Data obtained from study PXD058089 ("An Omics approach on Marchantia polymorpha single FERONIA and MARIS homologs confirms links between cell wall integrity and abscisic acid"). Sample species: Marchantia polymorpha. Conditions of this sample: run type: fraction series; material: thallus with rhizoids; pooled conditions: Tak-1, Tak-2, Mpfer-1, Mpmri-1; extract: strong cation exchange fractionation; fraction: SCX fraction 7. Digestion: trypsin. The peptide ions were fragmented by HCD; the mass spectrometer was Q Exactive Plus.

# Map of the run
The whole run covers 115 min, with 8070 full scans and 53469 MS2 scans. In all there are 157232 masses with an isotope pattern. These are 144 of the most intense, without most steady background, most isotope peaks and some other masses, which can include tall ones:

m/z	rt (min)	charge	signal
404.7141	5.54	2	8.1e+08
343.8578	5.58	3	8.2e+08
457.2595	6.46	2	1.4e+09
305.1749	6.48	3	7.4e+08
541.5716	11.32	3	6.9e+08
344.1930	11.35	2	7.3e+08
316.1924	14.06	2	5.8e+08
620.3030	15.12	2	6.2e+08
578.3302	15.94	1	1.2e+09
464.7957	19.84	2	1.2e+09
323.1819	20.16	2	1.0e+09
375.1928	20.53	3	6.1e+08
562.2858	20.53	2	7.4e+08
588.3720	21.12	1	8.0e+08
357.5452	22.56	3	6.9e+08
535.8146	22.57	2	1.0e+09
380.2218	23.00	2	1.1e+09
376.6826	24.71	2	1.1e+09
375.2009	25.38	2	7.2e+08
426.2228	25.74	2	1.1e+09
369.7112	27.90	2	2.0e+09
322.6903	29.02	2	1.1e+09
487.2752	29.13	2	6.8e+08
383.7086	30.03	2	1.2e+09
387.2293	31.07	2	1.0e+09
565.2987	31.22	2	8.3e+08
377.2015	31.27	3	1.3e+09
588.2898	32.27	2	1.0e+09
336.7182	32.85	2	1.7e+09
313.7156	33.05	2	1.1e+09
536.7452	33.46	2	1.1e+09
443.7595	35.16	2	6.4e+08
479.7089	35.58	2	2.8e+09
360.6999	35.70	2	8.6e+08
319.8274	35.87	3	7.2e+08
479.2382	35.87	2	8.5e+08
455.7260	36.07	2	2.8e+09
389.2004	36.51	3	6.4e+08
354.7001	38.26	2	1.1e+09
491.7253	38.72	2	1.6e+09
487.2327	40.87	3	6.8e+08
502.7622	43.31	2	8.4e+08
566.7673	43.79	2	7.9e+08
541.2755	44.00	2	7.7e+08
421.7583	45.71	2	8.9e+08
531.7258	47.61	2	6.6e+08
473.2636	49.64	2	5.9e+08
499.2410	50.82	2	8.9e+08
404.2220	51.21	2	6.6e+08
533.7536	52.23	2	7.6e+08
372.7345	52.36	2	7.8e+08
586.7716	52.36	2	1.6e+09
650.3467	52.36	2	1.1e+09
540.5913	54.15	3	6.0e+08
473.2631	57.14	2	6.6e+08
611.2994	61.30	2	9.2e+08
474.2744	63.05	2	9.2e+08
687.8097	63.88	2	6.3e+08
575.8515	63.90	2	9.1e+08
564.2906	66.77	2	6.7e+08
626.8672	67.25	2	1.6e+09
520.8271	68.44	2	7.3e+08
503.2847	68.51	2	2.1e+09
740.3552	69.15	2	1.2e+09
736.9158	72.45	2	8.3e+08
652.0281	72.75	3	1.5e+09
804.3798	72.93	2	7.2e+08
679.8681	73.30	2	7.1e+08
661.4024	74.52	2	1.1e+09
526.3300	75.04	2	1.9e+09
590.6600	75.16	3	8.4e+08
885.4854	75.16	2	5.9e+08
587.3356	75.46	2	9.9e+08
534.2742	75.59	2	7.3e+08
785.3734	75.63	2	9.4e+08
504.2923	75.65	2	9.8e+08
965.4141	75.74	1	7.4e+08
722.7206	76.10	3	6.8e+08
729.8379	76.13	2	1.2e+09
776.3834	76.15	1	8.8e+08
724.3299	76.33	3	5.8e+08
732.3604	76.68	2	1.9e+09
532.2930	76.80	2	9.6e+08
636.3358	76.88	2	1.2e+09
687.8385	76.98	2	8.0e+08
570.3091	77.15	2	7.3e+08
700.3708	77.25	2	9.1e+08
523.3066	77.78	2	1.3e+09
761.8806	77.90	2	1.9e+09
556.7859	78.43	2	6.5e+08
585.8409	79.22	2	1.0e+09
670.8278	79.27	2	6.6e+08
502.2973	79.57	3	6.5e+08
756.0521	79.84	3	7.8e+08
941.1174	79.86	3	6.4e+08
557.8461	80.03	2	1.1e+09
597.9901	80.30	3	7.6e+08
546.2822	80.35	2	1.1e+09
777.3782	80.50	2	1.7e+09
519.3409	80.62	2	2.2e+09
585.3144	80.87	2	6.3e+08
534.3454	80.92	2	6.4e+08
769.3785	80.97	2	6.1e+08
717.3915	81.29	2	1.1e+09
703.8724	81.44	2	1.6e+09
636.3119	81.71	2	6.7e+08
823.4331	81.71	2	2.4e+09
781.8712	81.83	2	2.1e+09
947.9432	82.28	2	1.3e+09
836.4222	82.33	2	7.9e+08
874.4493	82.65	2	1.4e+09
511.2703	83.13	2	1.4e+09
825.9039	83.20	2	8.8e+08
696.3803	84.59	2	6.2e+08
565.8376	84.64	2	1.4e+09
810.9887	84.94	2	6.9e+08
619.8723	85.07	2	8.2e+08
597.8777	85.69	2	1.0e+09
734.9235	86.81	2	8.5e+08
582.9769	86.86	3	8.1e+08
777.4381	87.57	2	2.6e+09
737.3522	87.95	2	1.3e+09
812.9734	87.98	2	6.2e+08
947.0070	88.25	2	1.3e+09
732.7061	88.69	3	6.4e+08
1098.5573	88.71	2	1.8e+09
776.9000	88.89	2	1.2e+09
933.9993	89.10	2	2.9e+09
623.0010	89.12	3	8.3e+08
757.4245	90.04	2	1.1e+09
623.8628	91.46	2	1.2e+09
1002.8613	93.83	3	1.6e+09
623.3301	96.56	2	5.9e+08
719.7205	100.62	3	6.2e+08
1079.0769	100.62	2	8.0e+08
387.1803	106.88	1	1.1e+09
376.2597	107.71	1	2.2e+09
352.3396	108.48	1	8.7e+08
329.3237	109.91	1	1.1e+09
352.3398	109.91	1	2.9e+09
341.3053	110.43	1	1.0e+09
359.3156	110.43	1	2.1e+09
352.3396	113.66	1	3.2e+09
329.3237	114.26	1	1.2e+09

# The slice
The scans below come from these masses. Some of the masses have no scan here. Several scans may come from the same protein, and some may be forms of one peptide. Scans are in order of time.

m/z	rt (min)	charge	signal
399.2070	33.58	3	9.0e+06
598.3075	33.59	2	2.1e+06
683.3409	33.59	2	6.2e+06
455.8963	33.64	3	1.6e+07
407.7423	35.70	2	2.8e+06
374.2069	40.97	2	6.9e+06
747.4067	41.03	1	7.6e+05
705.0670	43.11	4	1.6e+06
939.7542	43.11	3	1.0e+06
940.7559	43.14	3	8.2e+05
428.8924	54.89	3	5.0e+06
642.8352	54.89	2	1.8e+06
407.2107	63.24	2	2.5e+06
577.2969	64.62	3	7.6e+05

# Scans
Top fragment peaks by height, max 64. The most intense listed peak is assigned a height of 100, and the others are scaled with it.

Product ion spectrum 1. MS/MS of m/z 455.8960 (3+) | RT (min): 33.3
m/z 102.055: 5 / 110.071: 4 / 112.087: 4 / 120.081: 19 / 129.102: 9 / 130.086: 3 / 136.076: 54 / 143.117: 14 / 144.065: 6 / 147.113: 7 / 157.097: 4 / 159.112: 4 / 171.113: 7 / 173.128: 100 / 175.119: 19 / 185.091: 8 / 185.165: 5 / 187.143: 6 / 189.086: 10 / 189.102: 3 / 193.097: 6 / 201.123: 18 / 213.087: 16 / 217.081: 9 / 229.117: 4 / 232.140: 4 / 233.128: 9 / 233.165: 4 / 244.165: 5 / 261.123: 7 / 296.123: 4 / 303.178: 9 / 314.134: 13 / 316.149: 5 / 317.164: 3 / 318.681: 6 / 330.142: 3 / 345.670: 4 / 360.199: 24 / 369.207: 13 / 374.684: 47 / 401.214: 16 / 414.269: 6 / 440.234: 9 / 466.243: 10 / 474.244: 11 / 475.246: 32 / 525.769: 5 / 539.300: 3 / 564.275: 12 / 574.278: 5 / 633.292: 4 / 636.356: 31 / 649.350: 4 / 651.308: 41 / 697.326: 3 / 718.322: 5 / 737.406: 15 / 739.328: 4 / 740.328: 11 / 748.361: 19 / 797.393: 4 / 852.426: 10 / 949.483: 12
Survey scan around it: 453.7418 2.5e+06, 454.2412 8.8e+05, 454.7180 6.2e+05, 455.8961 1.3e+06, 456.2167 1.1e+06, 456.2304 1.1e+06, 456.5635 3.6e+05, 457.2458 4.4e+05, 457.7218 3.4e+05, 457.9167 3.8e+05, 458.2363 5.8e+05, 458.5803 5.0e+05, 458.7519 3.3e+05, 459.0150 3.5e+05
Marked peaks: 175.12 = y1+ +R; 303.18 = y2+ +Q; 440.23 = y3+ +H; 539.30 = y4+ +V; 636.36 = y5+ +P; 318.68 = y5++; 737.41 = y6+ +T; 369.21 = y6++; 852.43 = y7+ +D; 949.48 = y8+ +P; 475.25 = y8++; 525.77 = y9++ +T; 201.12 = b2+ +SL; 316.15 = b3+ +D; 360.20 = y6-H2O++; 466.24 = y8-H2O++; 574.28 = y10-H2O++; 173.13 = a2+; 185.09 = int(PD-CO); 189.09 = int(DT-CO); 213.09 = int(PD); 217.08 = int(DT); 229.12 = int(LD); 296.12 = int(DTP-H2O); 314.13 = int(DTP); 110.07 = imm(H); 112.09 = imm(R-NH3)
Peptide call: SLDTPDTPVHQR
Conf.: 99%
Source protein: SEC7 domain-containing protein (Mp_7g11590, A0AAF6BYG9)

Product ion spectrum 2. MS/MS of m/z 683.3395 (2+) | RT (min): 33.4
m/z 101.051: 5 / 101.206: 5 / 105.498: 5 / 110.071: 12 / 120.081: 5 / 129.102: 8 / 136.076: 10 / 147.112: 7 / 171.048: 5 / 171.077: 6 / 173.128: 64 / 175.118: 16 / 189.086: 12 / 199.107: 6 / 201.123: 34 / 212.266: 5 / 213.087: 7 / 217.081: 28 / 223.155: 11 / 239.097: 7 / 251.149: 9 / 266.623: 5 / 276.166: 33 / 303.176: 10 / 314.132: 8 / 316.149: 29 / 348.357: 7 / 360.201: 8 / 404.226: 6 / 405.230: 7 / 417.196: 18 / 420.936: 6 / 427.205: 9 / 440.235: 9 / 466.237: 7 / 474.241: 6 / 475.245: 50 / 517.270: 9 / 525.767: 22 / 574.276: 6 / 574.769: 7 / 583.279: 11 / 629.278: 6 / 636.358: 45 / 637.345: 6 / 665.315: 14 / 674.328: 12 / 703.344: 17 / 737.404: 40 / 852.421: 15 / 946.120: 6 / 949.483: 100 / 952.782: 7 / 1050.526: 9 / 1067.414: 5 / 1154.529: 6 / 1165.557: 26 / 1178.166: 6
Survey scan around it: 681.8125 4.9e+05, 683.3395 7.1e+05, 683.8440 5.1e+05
Same neutral mass as scan 1, at another charge and at about the same time. The peaks in common include scan 1's y2+, y3+, y5+, y6+, y7+, y8+, y8++ and y9++.
Marked peaks: 175.12 = y1+ +R; 303.18 = y2+ +Q; 440.24 = y3+ +H; 636.36 = y5+ +PV; 737.40 = y6+ +T; 852.42 = y7+ +D; 949.48 = y8+ +P; 475.25 = y8++; 1050.53 = y9+ +T; 525.77 = y9++; 1165.56 = y10+ +D; 583.28 = y10++; 201.12 = b2+ +SL; 316.15 = b3+ +D; 417.20 = b4+ +T; 629.28 = b6+ +PD; 360.20 = y6-H2O++; 466.24 = y8-H2O++; 574.28 = y10-H2O++; 574.77 = y10-NH3++; 173.13 = a2+; 674.33 = prec-H2O++; 189.09 = int(DT-CO); 199.11 = int(TP); 213.09 = int(PD); 217.08 = int(DT); 314.13 = int(DTP); 110.07 = imm(H)
Peptide call: SLDTPDTPVHQR
Conf.: 99%
Source protein: SEC7 domain-containing protein (Mp_7g11590, A0AAF6BYG9)

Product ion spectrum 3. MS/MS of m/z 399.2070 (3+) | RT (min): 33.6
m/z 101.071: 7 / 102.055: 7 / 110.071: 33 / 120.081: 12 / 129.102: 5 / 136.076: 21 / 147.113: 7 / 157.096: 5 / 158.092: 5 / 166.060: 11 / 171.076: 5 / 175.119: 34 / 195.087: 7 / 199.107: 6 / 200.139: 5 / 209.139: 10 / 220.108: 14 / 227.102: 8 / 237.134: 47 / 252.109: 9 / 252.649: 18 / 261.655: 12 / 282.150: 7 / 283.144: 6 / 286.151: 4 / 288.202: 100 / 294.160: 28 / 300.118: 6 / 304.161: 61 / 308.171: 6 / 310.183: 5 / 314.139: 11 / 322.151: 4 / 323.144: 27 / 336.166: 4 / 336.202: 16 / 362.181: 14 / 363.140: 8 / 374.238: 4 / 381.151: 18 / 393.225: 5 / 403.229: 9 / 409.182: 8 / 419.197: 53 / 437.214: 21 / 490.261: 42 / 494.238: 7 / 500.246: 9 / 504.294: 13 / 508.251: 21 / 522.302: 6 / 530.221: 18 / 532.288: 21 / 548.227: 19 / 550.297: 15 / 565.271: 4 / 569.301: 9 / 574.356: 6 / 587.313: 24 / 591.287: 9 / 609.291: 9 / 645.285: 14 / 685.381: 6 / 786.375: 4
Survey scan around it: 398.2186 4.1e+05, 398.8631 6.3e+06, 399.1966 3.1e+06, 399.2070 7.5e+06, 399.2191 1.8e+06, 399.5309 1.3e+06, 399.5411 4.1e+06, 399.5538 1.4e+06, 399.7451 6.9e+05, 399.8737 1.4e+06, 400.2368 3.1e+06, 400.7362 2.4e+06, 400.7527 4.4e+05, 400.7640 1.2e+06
Marked peaks: 175.12 = y1+ +R; 288.20 = y2+ +I; 403.23 = y3+ +D; 490.26 = y4+ +S; 587.31 = y5+ +P; 294.16 = y5++; 237.13 = b2+ +VH; 336.20 = b3+ +V; 393.23 = b4+ +G; 508.25 = b5+ +D; 158.09 = y1-NH3+; 569.30 = y5-H2O+; 591.29 = b6-H2O+; 209.14 = a2+; 129.10 = int(VG-CO); 157.10 = int(VG); 199.11 = int(TP); 300.12 = int(PSD); 409.18 = int(HVGD); 110.07 = imm(H)
Peptide call: VHVGDTPSDIR
Conf.: 99%
Source protein: Uncharacterized protein (AXG93_606s1090, A0A176VJD7)
Likely co-fragmented peptide: EIHGLPEDER (3+), giving 304.16 = y2+; 437.21 = b4+; 548.23 = y4+; 550.30 = b5+; 645.29 = y5+

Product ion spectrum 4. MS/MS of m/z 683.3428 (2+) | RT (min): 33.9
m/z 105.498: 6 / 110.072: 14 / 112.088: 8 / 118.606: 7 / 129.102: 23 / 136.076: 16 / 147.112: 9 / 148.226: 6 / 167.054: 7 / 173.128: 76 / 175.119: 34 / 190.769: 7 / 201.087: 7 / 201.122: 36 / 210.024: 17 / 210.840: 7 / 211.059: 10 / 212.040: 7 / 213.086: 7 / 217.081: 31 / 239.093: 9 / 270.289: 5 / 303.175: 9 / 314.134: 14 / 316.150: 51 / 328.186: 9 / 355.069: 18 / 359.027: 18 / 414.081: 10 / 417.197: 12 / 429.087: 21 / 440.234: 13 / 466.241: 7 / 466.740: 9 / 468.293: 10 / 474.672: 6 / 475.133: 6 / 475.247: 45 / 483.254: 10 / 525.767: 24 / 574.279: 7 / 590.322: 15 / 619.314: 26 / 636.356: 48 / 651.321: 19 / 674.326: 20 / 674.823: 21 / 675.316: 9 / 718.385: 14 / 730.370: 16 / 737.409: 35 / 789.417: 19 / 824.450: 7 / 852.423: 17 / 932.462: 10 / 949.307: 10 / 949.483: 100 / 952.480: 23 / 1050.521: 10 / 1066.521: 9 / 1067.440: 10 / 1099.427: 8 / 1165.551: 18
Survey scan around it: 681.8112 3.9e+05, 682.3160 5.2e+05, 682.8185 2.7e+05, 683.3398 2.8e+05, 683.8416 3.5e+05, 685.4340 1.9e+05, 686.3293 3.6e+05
The same neutral mass as scan 1, in a different charge state. Recurring here: scan 1's y2+, y3+, y5+, y6+, y7+, y8+, y8++ and y9++.
Marked peaks: 175.12 = y1+ +R; 303.18 = y2+ +Q; 440.23 = y3+ +H; 636.36 = y5+ +PV; 737.41 = y6+ +T; 852.42 = y7+ +D; 949.48 = y8+ +P; 475.25 = y8++; 1050.52 = y9+ +T; 525.77 = y9++; 1165.55 = y10+ +D; 201.12 = b2+ +SL; 316.15 = b3+ +D; 417.20 = b4+ +T; 932.46 = y8-NH3+; 466.24 = y8-H2O++; 574.28 = y10-H2O++; 173.13 = a2+; 674.33 = prec-H2O++; 674.82 = prec-NH3++; 213.09 = int(PD); 217.08 = int(DT); 314.13 = int(DTP); 110.07 = imm(H); 112.09 = imm(R-NH3)
Peptide call: SLDTPDTPVHQR
Conf.: 99%
Source protein: SEC7 domain-containing protein (Mp_7g11590, A0AAF6BYG9)

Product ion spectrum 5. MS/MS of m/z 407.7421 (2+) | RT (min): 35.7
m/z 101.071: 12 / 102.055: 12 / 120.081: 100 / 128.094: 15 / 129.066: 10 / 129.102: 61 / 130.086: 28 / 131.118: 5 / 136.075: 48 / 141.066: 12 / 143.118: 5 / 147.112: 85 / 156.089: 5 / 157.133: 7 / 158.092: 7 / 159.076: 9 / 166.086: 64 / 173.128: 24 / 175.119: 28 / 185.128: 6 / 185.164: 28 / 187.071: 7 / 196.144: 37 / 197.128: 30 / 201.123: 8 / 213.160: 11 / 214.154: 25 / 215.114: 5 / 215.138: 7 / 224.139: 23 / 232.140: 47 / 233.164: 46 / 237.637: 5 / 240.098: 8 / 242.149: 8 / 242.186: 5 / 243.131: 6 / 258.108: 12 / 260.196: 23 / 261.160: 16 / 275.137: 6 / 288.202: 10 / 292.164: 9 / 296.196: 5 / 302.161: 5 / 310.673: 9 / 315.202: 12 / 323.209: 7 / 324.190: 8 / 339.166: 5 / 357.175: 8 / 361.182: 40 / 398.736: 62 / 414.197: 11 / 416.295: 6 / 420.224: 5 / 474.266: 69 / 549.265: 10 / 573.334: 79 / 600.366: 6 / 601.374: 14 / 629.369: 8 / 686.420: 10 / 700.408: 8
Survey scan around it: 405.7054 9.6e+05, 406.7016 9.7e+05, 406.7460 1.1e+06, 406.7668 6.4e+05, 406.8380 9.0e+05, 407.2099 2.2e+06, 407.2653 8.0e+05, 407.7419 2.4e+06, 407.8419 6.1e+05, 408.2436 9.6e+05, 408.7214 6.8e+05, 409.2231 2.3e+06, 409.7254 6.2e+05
Marked peaks: 175.12 = y1+ +R; 232.14 = y2+ +G; 361.18 = y3+ +E; 474.27 = y4+ +L; 237.64 = y4++; 573.33 = y5+ +V; 686.42 = y6+ +L; 242.15 = b2+ +QL; 158.09 = y1-NH3+; 215.11 = y2-NH3+; 224.14 = b2-H2O+; 323.21 = b3-H2O+; 324.19 = b3-NH3+; 101.07 = a1+; 214.15 = a2+; 398.74 = prec-H2O++; 102.06 = imm(E)
Peptide call: QLVLEGR
Conf.: 98%
Source protein: Uncharacterized protein (AXG93_3818s1140, A0A176VK20)

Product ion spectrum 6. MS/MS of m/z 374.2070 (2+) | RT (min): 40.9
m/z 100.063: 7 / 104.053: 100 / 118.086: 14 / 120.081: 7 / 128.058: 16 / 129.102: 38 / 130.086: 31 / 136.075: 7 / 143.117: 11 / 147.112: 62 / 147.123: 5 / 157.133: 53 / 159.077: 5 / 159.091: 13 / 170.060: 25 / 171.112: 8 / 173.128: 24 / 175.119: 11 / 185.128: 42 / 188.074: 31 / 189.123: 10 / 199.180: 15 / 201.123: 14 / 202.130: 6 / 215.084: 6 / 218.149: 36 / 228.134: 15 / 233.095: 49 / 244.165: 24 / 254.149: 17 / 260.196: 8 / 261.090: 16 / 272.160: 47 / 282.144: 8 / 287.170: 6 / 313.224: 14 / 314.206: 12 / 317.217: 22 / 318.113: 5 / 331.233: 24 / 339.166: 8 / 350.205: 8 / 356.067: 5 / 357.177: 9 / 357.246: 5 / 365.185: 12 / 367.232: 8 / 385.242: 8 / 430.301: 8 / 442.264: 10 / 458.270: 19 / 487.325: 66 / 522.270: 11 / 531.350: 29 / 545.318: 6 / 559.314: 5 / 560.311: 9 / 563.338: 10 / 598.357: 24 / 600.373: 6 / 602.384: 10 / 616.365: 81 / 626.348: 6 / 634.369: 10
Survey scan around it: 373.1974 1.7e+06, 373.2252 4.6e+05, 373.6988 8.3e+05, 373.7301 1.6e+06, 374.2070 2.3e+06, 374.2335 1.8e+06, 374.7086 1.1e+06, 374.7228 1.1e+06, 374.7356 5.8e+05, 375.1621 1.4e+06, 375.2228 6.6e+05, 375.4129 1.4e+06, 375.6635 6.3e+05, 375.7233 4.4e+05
Marked peaks: 147.11 = y1+ +K; 260.20 = y2+ +I; 317.22 = y3+ +G; 430.30 = y4+ +L; 487.33 = y5+ +G; 244.17 = y5++; 616.37 = y6+ +E; 261.09 = b2+ +ME; 318.11 = b3+ +G; 129.10 = y1-H2O+; 130.09 = y1-NH3+; 598.36 = y6-H2O+; 233.10 = a2+; 143.12 = int(GL-CO); 171.11 = int(GL); 228.13 = int(GLG); 357.18 = int(EGLG); 104.05 = imm(M)
Peptide call: MEGLGIK
Conf.: 99%
Source protein: Uncharacterized protein (AXG93_606s1090, A0A176VJD7)

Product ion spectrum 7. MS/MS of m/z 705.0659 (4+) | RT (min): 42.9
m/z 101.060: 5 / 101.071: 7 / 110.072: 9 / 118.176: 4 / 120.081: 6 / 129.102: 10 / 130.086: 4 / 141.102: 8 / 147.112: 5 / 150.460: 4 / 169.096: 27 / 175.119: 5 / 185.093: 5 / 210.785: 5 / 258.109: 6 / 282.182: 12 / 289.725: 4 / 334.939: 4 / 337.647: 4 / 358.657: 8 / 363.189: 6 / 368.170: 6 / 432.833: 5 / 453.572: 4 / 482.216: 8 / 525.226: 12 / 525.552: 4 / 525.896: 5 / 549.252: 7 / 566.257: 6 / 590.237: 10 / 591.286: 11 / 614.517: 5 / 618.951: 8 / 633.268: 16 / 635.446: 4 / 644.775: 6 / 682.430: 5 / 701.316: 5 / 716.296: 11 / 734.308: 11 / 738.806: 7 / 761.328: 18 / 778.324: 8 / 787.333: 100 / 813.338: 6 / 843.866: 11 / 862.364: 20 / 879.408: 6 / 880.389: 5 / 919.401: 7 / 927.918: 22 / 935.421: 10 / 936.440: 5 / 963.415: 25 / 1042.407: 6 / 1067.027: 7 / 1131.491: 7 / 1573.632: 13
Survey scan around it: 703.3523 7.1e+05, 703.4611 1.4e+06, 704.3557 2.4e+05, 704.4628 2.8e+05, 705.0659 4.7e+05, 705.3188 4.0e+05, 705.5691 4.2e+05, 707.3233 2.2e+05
Marked peaks: 147.11 = y1+ +K; 363.19 = y3+ +SE; 549.25 = y5+ +AD; 761.33 = y7+ +PD; 644.78 = y12++; 738.81 = y14++ +ST; 1573.63 = y15+ +P; 787.33 = y15++; 525.23 = y15+++; 843.87 = y16++ +I; 879.41 = y17++ +A; 927.92 = y18++ +P; 618.95 = y18+++; 633.27 = b5+; 734.31 = b6+ +T; 862.36 = b7+ +Q; 963.42 = b8+ +T; 482.22 = b8++; 1131.49 = b10+ +PA; 566.26 = b10++; 129.10 = y1-H2O+; 130.09 = y1-NH3+; 880.39 = y8-H2O+; 778.32 = y15-H2O++; 919.40 = y18-NH3++; 716.30 = b6-H2O+; 358.66 = b6-H2O++; 935.42 = a8+; 141.10 = int(PA-CO); 169.10 = int(PA); 185.09 = int(PS); 282.18 = int(PAI); 101.07 = imm(Q); 110.07 = imm(H)
Peptide call: RMESETQTPAIPSTSESSHPDADSEK
Conf.: 99%
Source protein: SEC7 domain-containing protein (Mp_7g11590, A0AAF6BYG9)

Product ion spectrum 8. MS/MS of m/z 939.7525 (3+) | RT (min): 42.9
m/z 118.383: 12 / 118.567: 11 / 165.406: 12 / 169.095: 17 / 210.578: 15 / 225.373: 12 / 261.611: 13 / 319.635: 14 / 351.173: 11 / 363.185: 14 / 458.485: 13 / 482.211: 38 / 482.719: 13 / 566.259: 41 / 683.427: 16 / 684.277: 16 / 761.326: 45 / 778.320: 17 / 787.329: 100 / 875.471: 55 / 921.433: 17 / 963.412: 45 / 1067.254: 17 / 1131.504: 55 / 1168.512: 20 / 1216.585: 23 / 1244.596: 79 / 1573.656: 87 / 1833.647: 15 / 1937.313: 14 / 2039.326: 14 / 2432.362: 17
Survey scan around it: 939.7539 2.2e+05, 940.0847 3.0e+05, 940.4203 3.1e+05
The same neutral mass as scan 7, at another charge and at about the same time. The peaks in common include that scan's b8+, b8++, b10+, b10++, y3+, y7+, y15+ and y15++.
Marked peaks: 363.19 = y3+ +SEK; 761.33 = y7+; 1573.66 = y15+; 787.33 = y15++; 963.41 = b8+; 482.21 = b8++; 1131.50 = b10+ +PA; 566.26 = b10++; 1244.60 = b11+ +I; 778.32 = y15-H2O++; 1216.59 = a11+; 169.10 = int(PA)
Peptide call: RMESETQTPAIPSTSESSHPDADSEK
Conf.: 60%
Source protein: SEC7 domain-containing protein (Mp_7g11590, A0AAF6BYG9), if the peptide is right

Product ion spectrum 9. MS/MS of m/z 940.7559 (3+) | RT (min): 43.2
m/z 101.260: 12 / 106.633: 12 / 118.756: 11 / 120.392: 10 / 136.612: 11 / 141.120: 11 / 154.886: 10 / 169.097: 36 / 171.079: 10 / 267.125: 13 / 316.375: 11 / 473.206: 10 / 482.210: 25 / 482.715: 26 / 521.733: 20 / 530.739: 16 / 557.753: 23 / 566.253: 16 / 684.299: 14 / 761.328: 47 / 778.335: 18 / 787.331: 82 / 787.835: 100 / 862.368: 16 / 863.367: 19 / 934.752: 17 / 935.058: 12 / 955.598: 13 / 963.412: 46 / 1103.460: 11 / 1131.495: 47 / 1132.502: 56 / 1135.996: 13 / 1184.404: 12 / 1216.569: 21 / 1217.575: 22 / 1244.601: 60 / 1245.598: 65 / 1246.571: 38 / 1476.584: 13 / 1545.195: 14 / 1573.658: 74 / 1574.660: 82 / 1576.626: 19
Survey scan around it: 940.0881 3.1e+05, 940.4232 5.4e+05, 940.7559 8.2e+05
Marked peaks: 761.33 = y7+; 1476.58 = y14+; 1573.66 = y15+ +P; 787.33 = y15++; 862.37 = b7+; 963.41 = b8+ +T; 482.21 = b8++; 530.74 = b9++ +P; 1131.50 = b10+ +A; 566.25 = b10++; 1244.60 = b11+ +I; 778.34 = y15-H2O++; 473.21 = b8-H2O++; 521.73 = b9-H2O++; 557.75 = b10-NH3++; 169.10 = int(PA); 482.72 = b8++ 13C; 787.84 = y15++ 13C; 863.37 = b7+ 13C; 1132.50 = b10+ 13C; 1245.60 = b11+ 13C; 1574.66 = y15+ 13C
Peptide call: RMESETQTPAIPSTSESSHPDADSEK selected as M+3
Conf.: 90%
Source protein: SEC7 domain-containing protein (Mp_7g11590, A0AAF6BYG9)

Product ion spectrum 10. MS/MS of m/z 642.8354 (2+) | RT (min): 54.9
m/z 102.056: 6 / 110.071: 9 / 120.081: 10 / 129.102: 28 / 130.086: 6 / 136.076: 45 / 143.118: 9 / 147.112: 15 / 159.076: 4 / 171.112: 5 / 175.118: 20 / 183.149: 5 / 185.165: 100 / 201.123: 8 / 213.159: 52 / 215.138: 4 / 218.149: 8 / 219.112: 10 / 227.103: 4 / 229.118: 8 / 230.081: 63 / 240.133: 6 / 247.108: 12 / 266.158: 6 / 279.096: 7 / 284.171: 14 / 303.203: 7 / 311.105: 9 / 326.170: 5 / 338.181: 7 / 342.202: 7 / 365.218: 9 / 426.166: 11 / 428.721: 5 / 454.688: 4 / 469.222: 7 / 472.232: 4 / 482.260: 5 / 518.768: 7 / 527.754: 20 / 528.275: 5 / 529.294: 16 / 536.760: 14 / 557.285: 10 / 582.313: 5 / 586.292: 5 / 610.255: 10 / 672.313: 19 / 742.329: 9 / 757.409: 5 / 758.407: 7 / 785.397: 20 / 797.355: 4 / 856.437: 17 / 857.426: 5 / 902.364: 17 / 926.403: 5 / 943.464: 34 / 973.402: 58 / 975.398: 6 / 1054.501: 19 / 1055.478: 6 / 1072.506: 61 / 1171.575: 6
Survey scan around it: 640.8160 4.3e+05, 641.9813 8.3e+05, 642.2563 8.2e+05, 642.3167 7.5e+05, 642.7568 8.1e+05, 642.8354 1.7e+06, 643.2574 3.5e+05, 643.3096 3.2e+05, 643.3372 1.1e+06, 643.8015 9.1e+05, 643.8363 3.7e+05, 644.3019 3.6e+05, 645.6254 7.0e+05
Marked peaks: 147.11 = y1+ +K; 284.17 = y2+ +H; 557.29 = y4+ +C[Carbamidomethyl]L; 672.31 = y5+ +D; 785.40 = y6+ +L; 856.44 = y7+ +A; 428.72 = y7++; 943.46 = y8+ +S; 472.23 = y8++; 1072.51 = y9+ +E; 536.76 = y9++; 1171.58 = y10+ +V; 586.29 = y10++; 213.16 = b2+ +LV; 342.20 = b3+ +E; 129.10 = y1-H2O+; 130.09 = y1-NH3+; 1054.50 = y9-H2O+; 1055.48 = y9-NH3+; 527.75 = y9-H2O++; 482.26 = b5-H2O+; 185.17 = a2+; 159.08 = int(SA); 201.12 = int(VE-CO); 229.12 = int(VE); 102.06 = imm(E); 110.07 = imm(H)
Peptide call: LVESALDC[Carbamidomethyl]LHK
Conf.: 99%
Source protein: SEC7 domain-containing protein (Mp_7g11590, A0AAF6BYG9)

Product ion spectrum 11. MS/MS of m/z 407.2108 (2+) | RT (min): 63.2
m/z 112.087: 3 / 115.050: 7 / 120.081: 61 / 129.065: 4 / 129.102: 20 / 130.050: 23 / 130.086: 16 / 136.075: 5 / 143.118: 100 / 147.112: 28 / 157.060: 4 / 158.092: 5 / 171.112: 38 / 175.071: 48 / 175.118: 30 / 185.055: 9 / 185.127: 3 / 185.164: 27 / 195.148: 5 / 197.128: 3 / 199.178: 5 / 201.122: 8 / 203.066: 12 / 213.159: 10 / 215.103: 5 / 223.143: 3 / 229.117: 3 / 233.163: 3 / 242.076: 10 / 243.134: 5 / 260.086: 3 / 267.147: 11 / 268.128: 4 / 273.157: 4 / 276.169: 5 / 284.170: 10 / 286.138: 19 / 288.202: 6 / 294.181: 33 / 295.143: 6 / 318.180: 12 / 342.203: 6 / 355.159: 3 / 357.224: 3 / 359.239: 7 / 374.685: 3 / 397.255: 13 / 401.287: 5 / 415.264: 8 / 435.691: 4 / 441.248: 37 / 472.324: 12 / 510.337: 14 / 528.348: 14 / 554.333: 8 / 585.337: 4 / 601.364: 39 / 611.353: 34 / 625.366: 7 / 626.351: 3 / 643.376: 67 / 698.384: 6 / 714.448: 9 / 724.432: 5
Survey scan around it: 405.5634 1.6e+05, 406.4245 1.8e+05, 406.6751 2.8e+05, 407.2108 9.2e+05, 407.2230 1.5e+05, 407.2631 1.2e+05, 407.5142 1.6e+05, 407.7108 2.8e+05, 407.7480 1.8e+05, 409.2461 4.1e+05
Marked peaks: 147.11 = y1+ +K; 294.18 = y2+ +F; 441.25 = y3+ +F; 554.33 = y4+ +I; 611.35 = y5+ +G; 698.38 = y6+ +S; 203.07 = b2+ +DS; 260.09 = b3+ +G; 129.10 = y1-H2O+; 130.09 = y1-NH3+; 276.17 = y2-H2O+; 185.06 = b2-H2O+; 242.08 = b3-H2O+; 355.16 = b4-H2O+; 175.07 = a2+; 318.18 = int(GIF); 120.08 = imm(F)
Peptide call: DSGIFFK
Conf.: 99%
Source protein: Uncharacterized protein (AXG93_606s1090, A0A176VJD7)
Likely co-fragmented peptide: VLEIAIR (2+), giving 175.12 = y1+; 213.16 = b2+; 288.20 = y2+; 342.20 = b3+; 359.24 = y3+; 472.32 = y4+; 601.36 = y5+; 714.45 = y6+

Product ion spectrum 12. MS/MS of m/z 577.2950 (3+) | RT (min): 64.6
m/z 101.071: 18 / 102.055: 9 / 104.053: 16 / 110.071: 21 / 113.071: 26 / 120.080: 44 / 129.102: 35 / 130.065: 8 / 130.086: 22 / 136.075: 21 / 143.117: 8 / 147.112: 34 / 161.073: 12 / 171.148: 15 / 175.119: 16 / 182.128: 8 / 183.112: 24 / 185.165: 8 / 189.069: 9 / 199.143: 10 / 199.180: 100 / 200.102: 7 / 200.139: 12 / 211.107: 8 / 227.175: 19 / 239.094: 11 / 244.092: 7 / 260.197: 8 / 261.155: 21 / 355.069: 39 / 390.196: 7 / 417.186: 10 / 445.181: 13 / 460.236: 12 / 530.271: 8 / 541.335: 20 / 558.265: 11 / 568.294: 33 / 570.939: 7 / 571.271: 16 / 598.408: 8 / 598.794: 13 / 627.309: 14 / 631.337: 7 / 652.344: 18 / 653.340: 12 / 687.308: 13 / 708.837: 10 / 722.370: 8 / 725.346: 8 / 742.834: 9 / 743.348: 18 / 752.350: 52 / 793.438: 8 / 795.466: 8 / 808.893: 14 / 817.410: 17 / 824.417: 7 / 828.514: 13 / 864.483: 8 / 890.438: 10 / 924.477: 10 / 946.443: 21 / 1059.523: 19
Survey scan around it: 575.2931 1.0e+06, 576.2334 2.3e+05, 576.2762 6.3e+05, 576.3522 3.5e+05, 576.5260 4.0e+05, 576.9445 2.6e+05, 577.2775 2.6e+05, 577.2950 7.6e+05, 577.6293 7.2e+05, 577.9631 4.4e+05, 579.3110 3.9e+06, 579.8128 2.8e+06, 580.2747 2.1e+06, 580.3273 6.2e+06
Marked peaks: 147.11 = y1+ +K; 261.16 = y3+ +GG; 390.20 = y4+ +E; 631.34 = y7+ +AGL; 817.41 = y9+ +GE; 946.44 = y10+ +E; 1059.52 = y11+ +L; 530.27 = y11++; 598.79 = y12++ +H; 627.31 = y13++ +G; 708.84 = y14++ +Y; 752.35 = y15++ +S; 808.89 = y16++ +I; 227.18 = b2+ +LI; 129.10 = y1-H2O+; 130.09 = y1-NH3+; 743.35 = y8-NH3+; 653.34 = b6-H2O+; 199.18 = a2+; 244.09 = int(EGG); 445.18 = int(SYGH); 102.06 = imm(E); 110.07 = imm(H); 136.08 = imm(Y)
Peptide call: LISYGHLEGEAGLEGGK
Conf.: 99%
Source protein: SEC7 domain-containing protein (Mp_7g11590, A0AAF6BYG9)

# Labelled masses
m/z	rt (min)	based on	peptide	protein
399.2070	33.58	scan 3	VHVGDTPSDIR	Uncharacterized protein (A0A176VJD7)
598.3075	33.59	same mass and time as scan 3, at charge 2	VHVGDTPSDIR	Uncharacterized protein (A0A176VJD7)
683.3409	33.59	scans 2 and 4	SLDTPDTPVHQR	SEC7 domain-containing protein (A0AAF6BYG9)
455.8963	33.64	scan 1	SLDTPDTPVHQR	SEC7 domain-containing protein (A0AAF6BYG9)
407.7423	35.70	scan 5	QLVLEGR	Uncharacterized protein (A0A176VK20)
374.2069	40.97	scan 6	MEGLGIK	Uncharacterized protein (A0A176VJD7)
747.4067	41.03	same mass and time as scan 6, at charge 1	MEGLGIK	Uncharacterized protein (A0A176VJD7)
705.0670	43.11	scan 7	RMESETQTPAIPSTSESSHPDADSEK	SEC7 domain-containing protein (A0AAF6BYG9)
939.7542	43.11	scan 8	RMESETQTPAIPSTSESSHPDADSEK (uncertain)	SEC7 domain-containing protein (A0AAF6BYG9), if the peptide is right
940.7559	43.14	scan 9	RMESETQTPAIPSTSESSHPDADSEK selected as M+3	SEC7 domain-containing protein (A0AAF6BYG9)
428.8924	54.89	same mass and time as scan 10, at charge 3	LVESALDC[Carbamidomethyl]LHK	SEC7 domain-containing protein (A0AAF6BYG9)
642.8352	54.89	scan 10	LVESALDC[Carbamidomethyl]LHK	SEC7 domain-containing protein (A0AAF6BYG9)
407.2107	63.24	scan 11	DSGIFFK	Uncharacterized protein (A0A176VJD7)
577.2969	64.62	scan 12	LISYGHLEGEAGLEGGK	SEC7 domain-containing protein (A0AAF6BYG9)

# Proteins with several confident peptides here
- Scans 1, 2, 4, 7, 9, 10 and 12: 4 peptides of SEC7 domain-containing protein (Mp_7g11590, A0AAF6BYG9). These scans cover residues 144-171, 256-281 and 464-475 of its 1835 residues. Scan 8 may belong here too.
- Scans 3, 6 and 11: 3 peptides of Uncharacterized protein (AXG93_606s1090, A0A176VJD7). These scans cover residues 138-144, 185-195 and 233-239 of its 244 residues.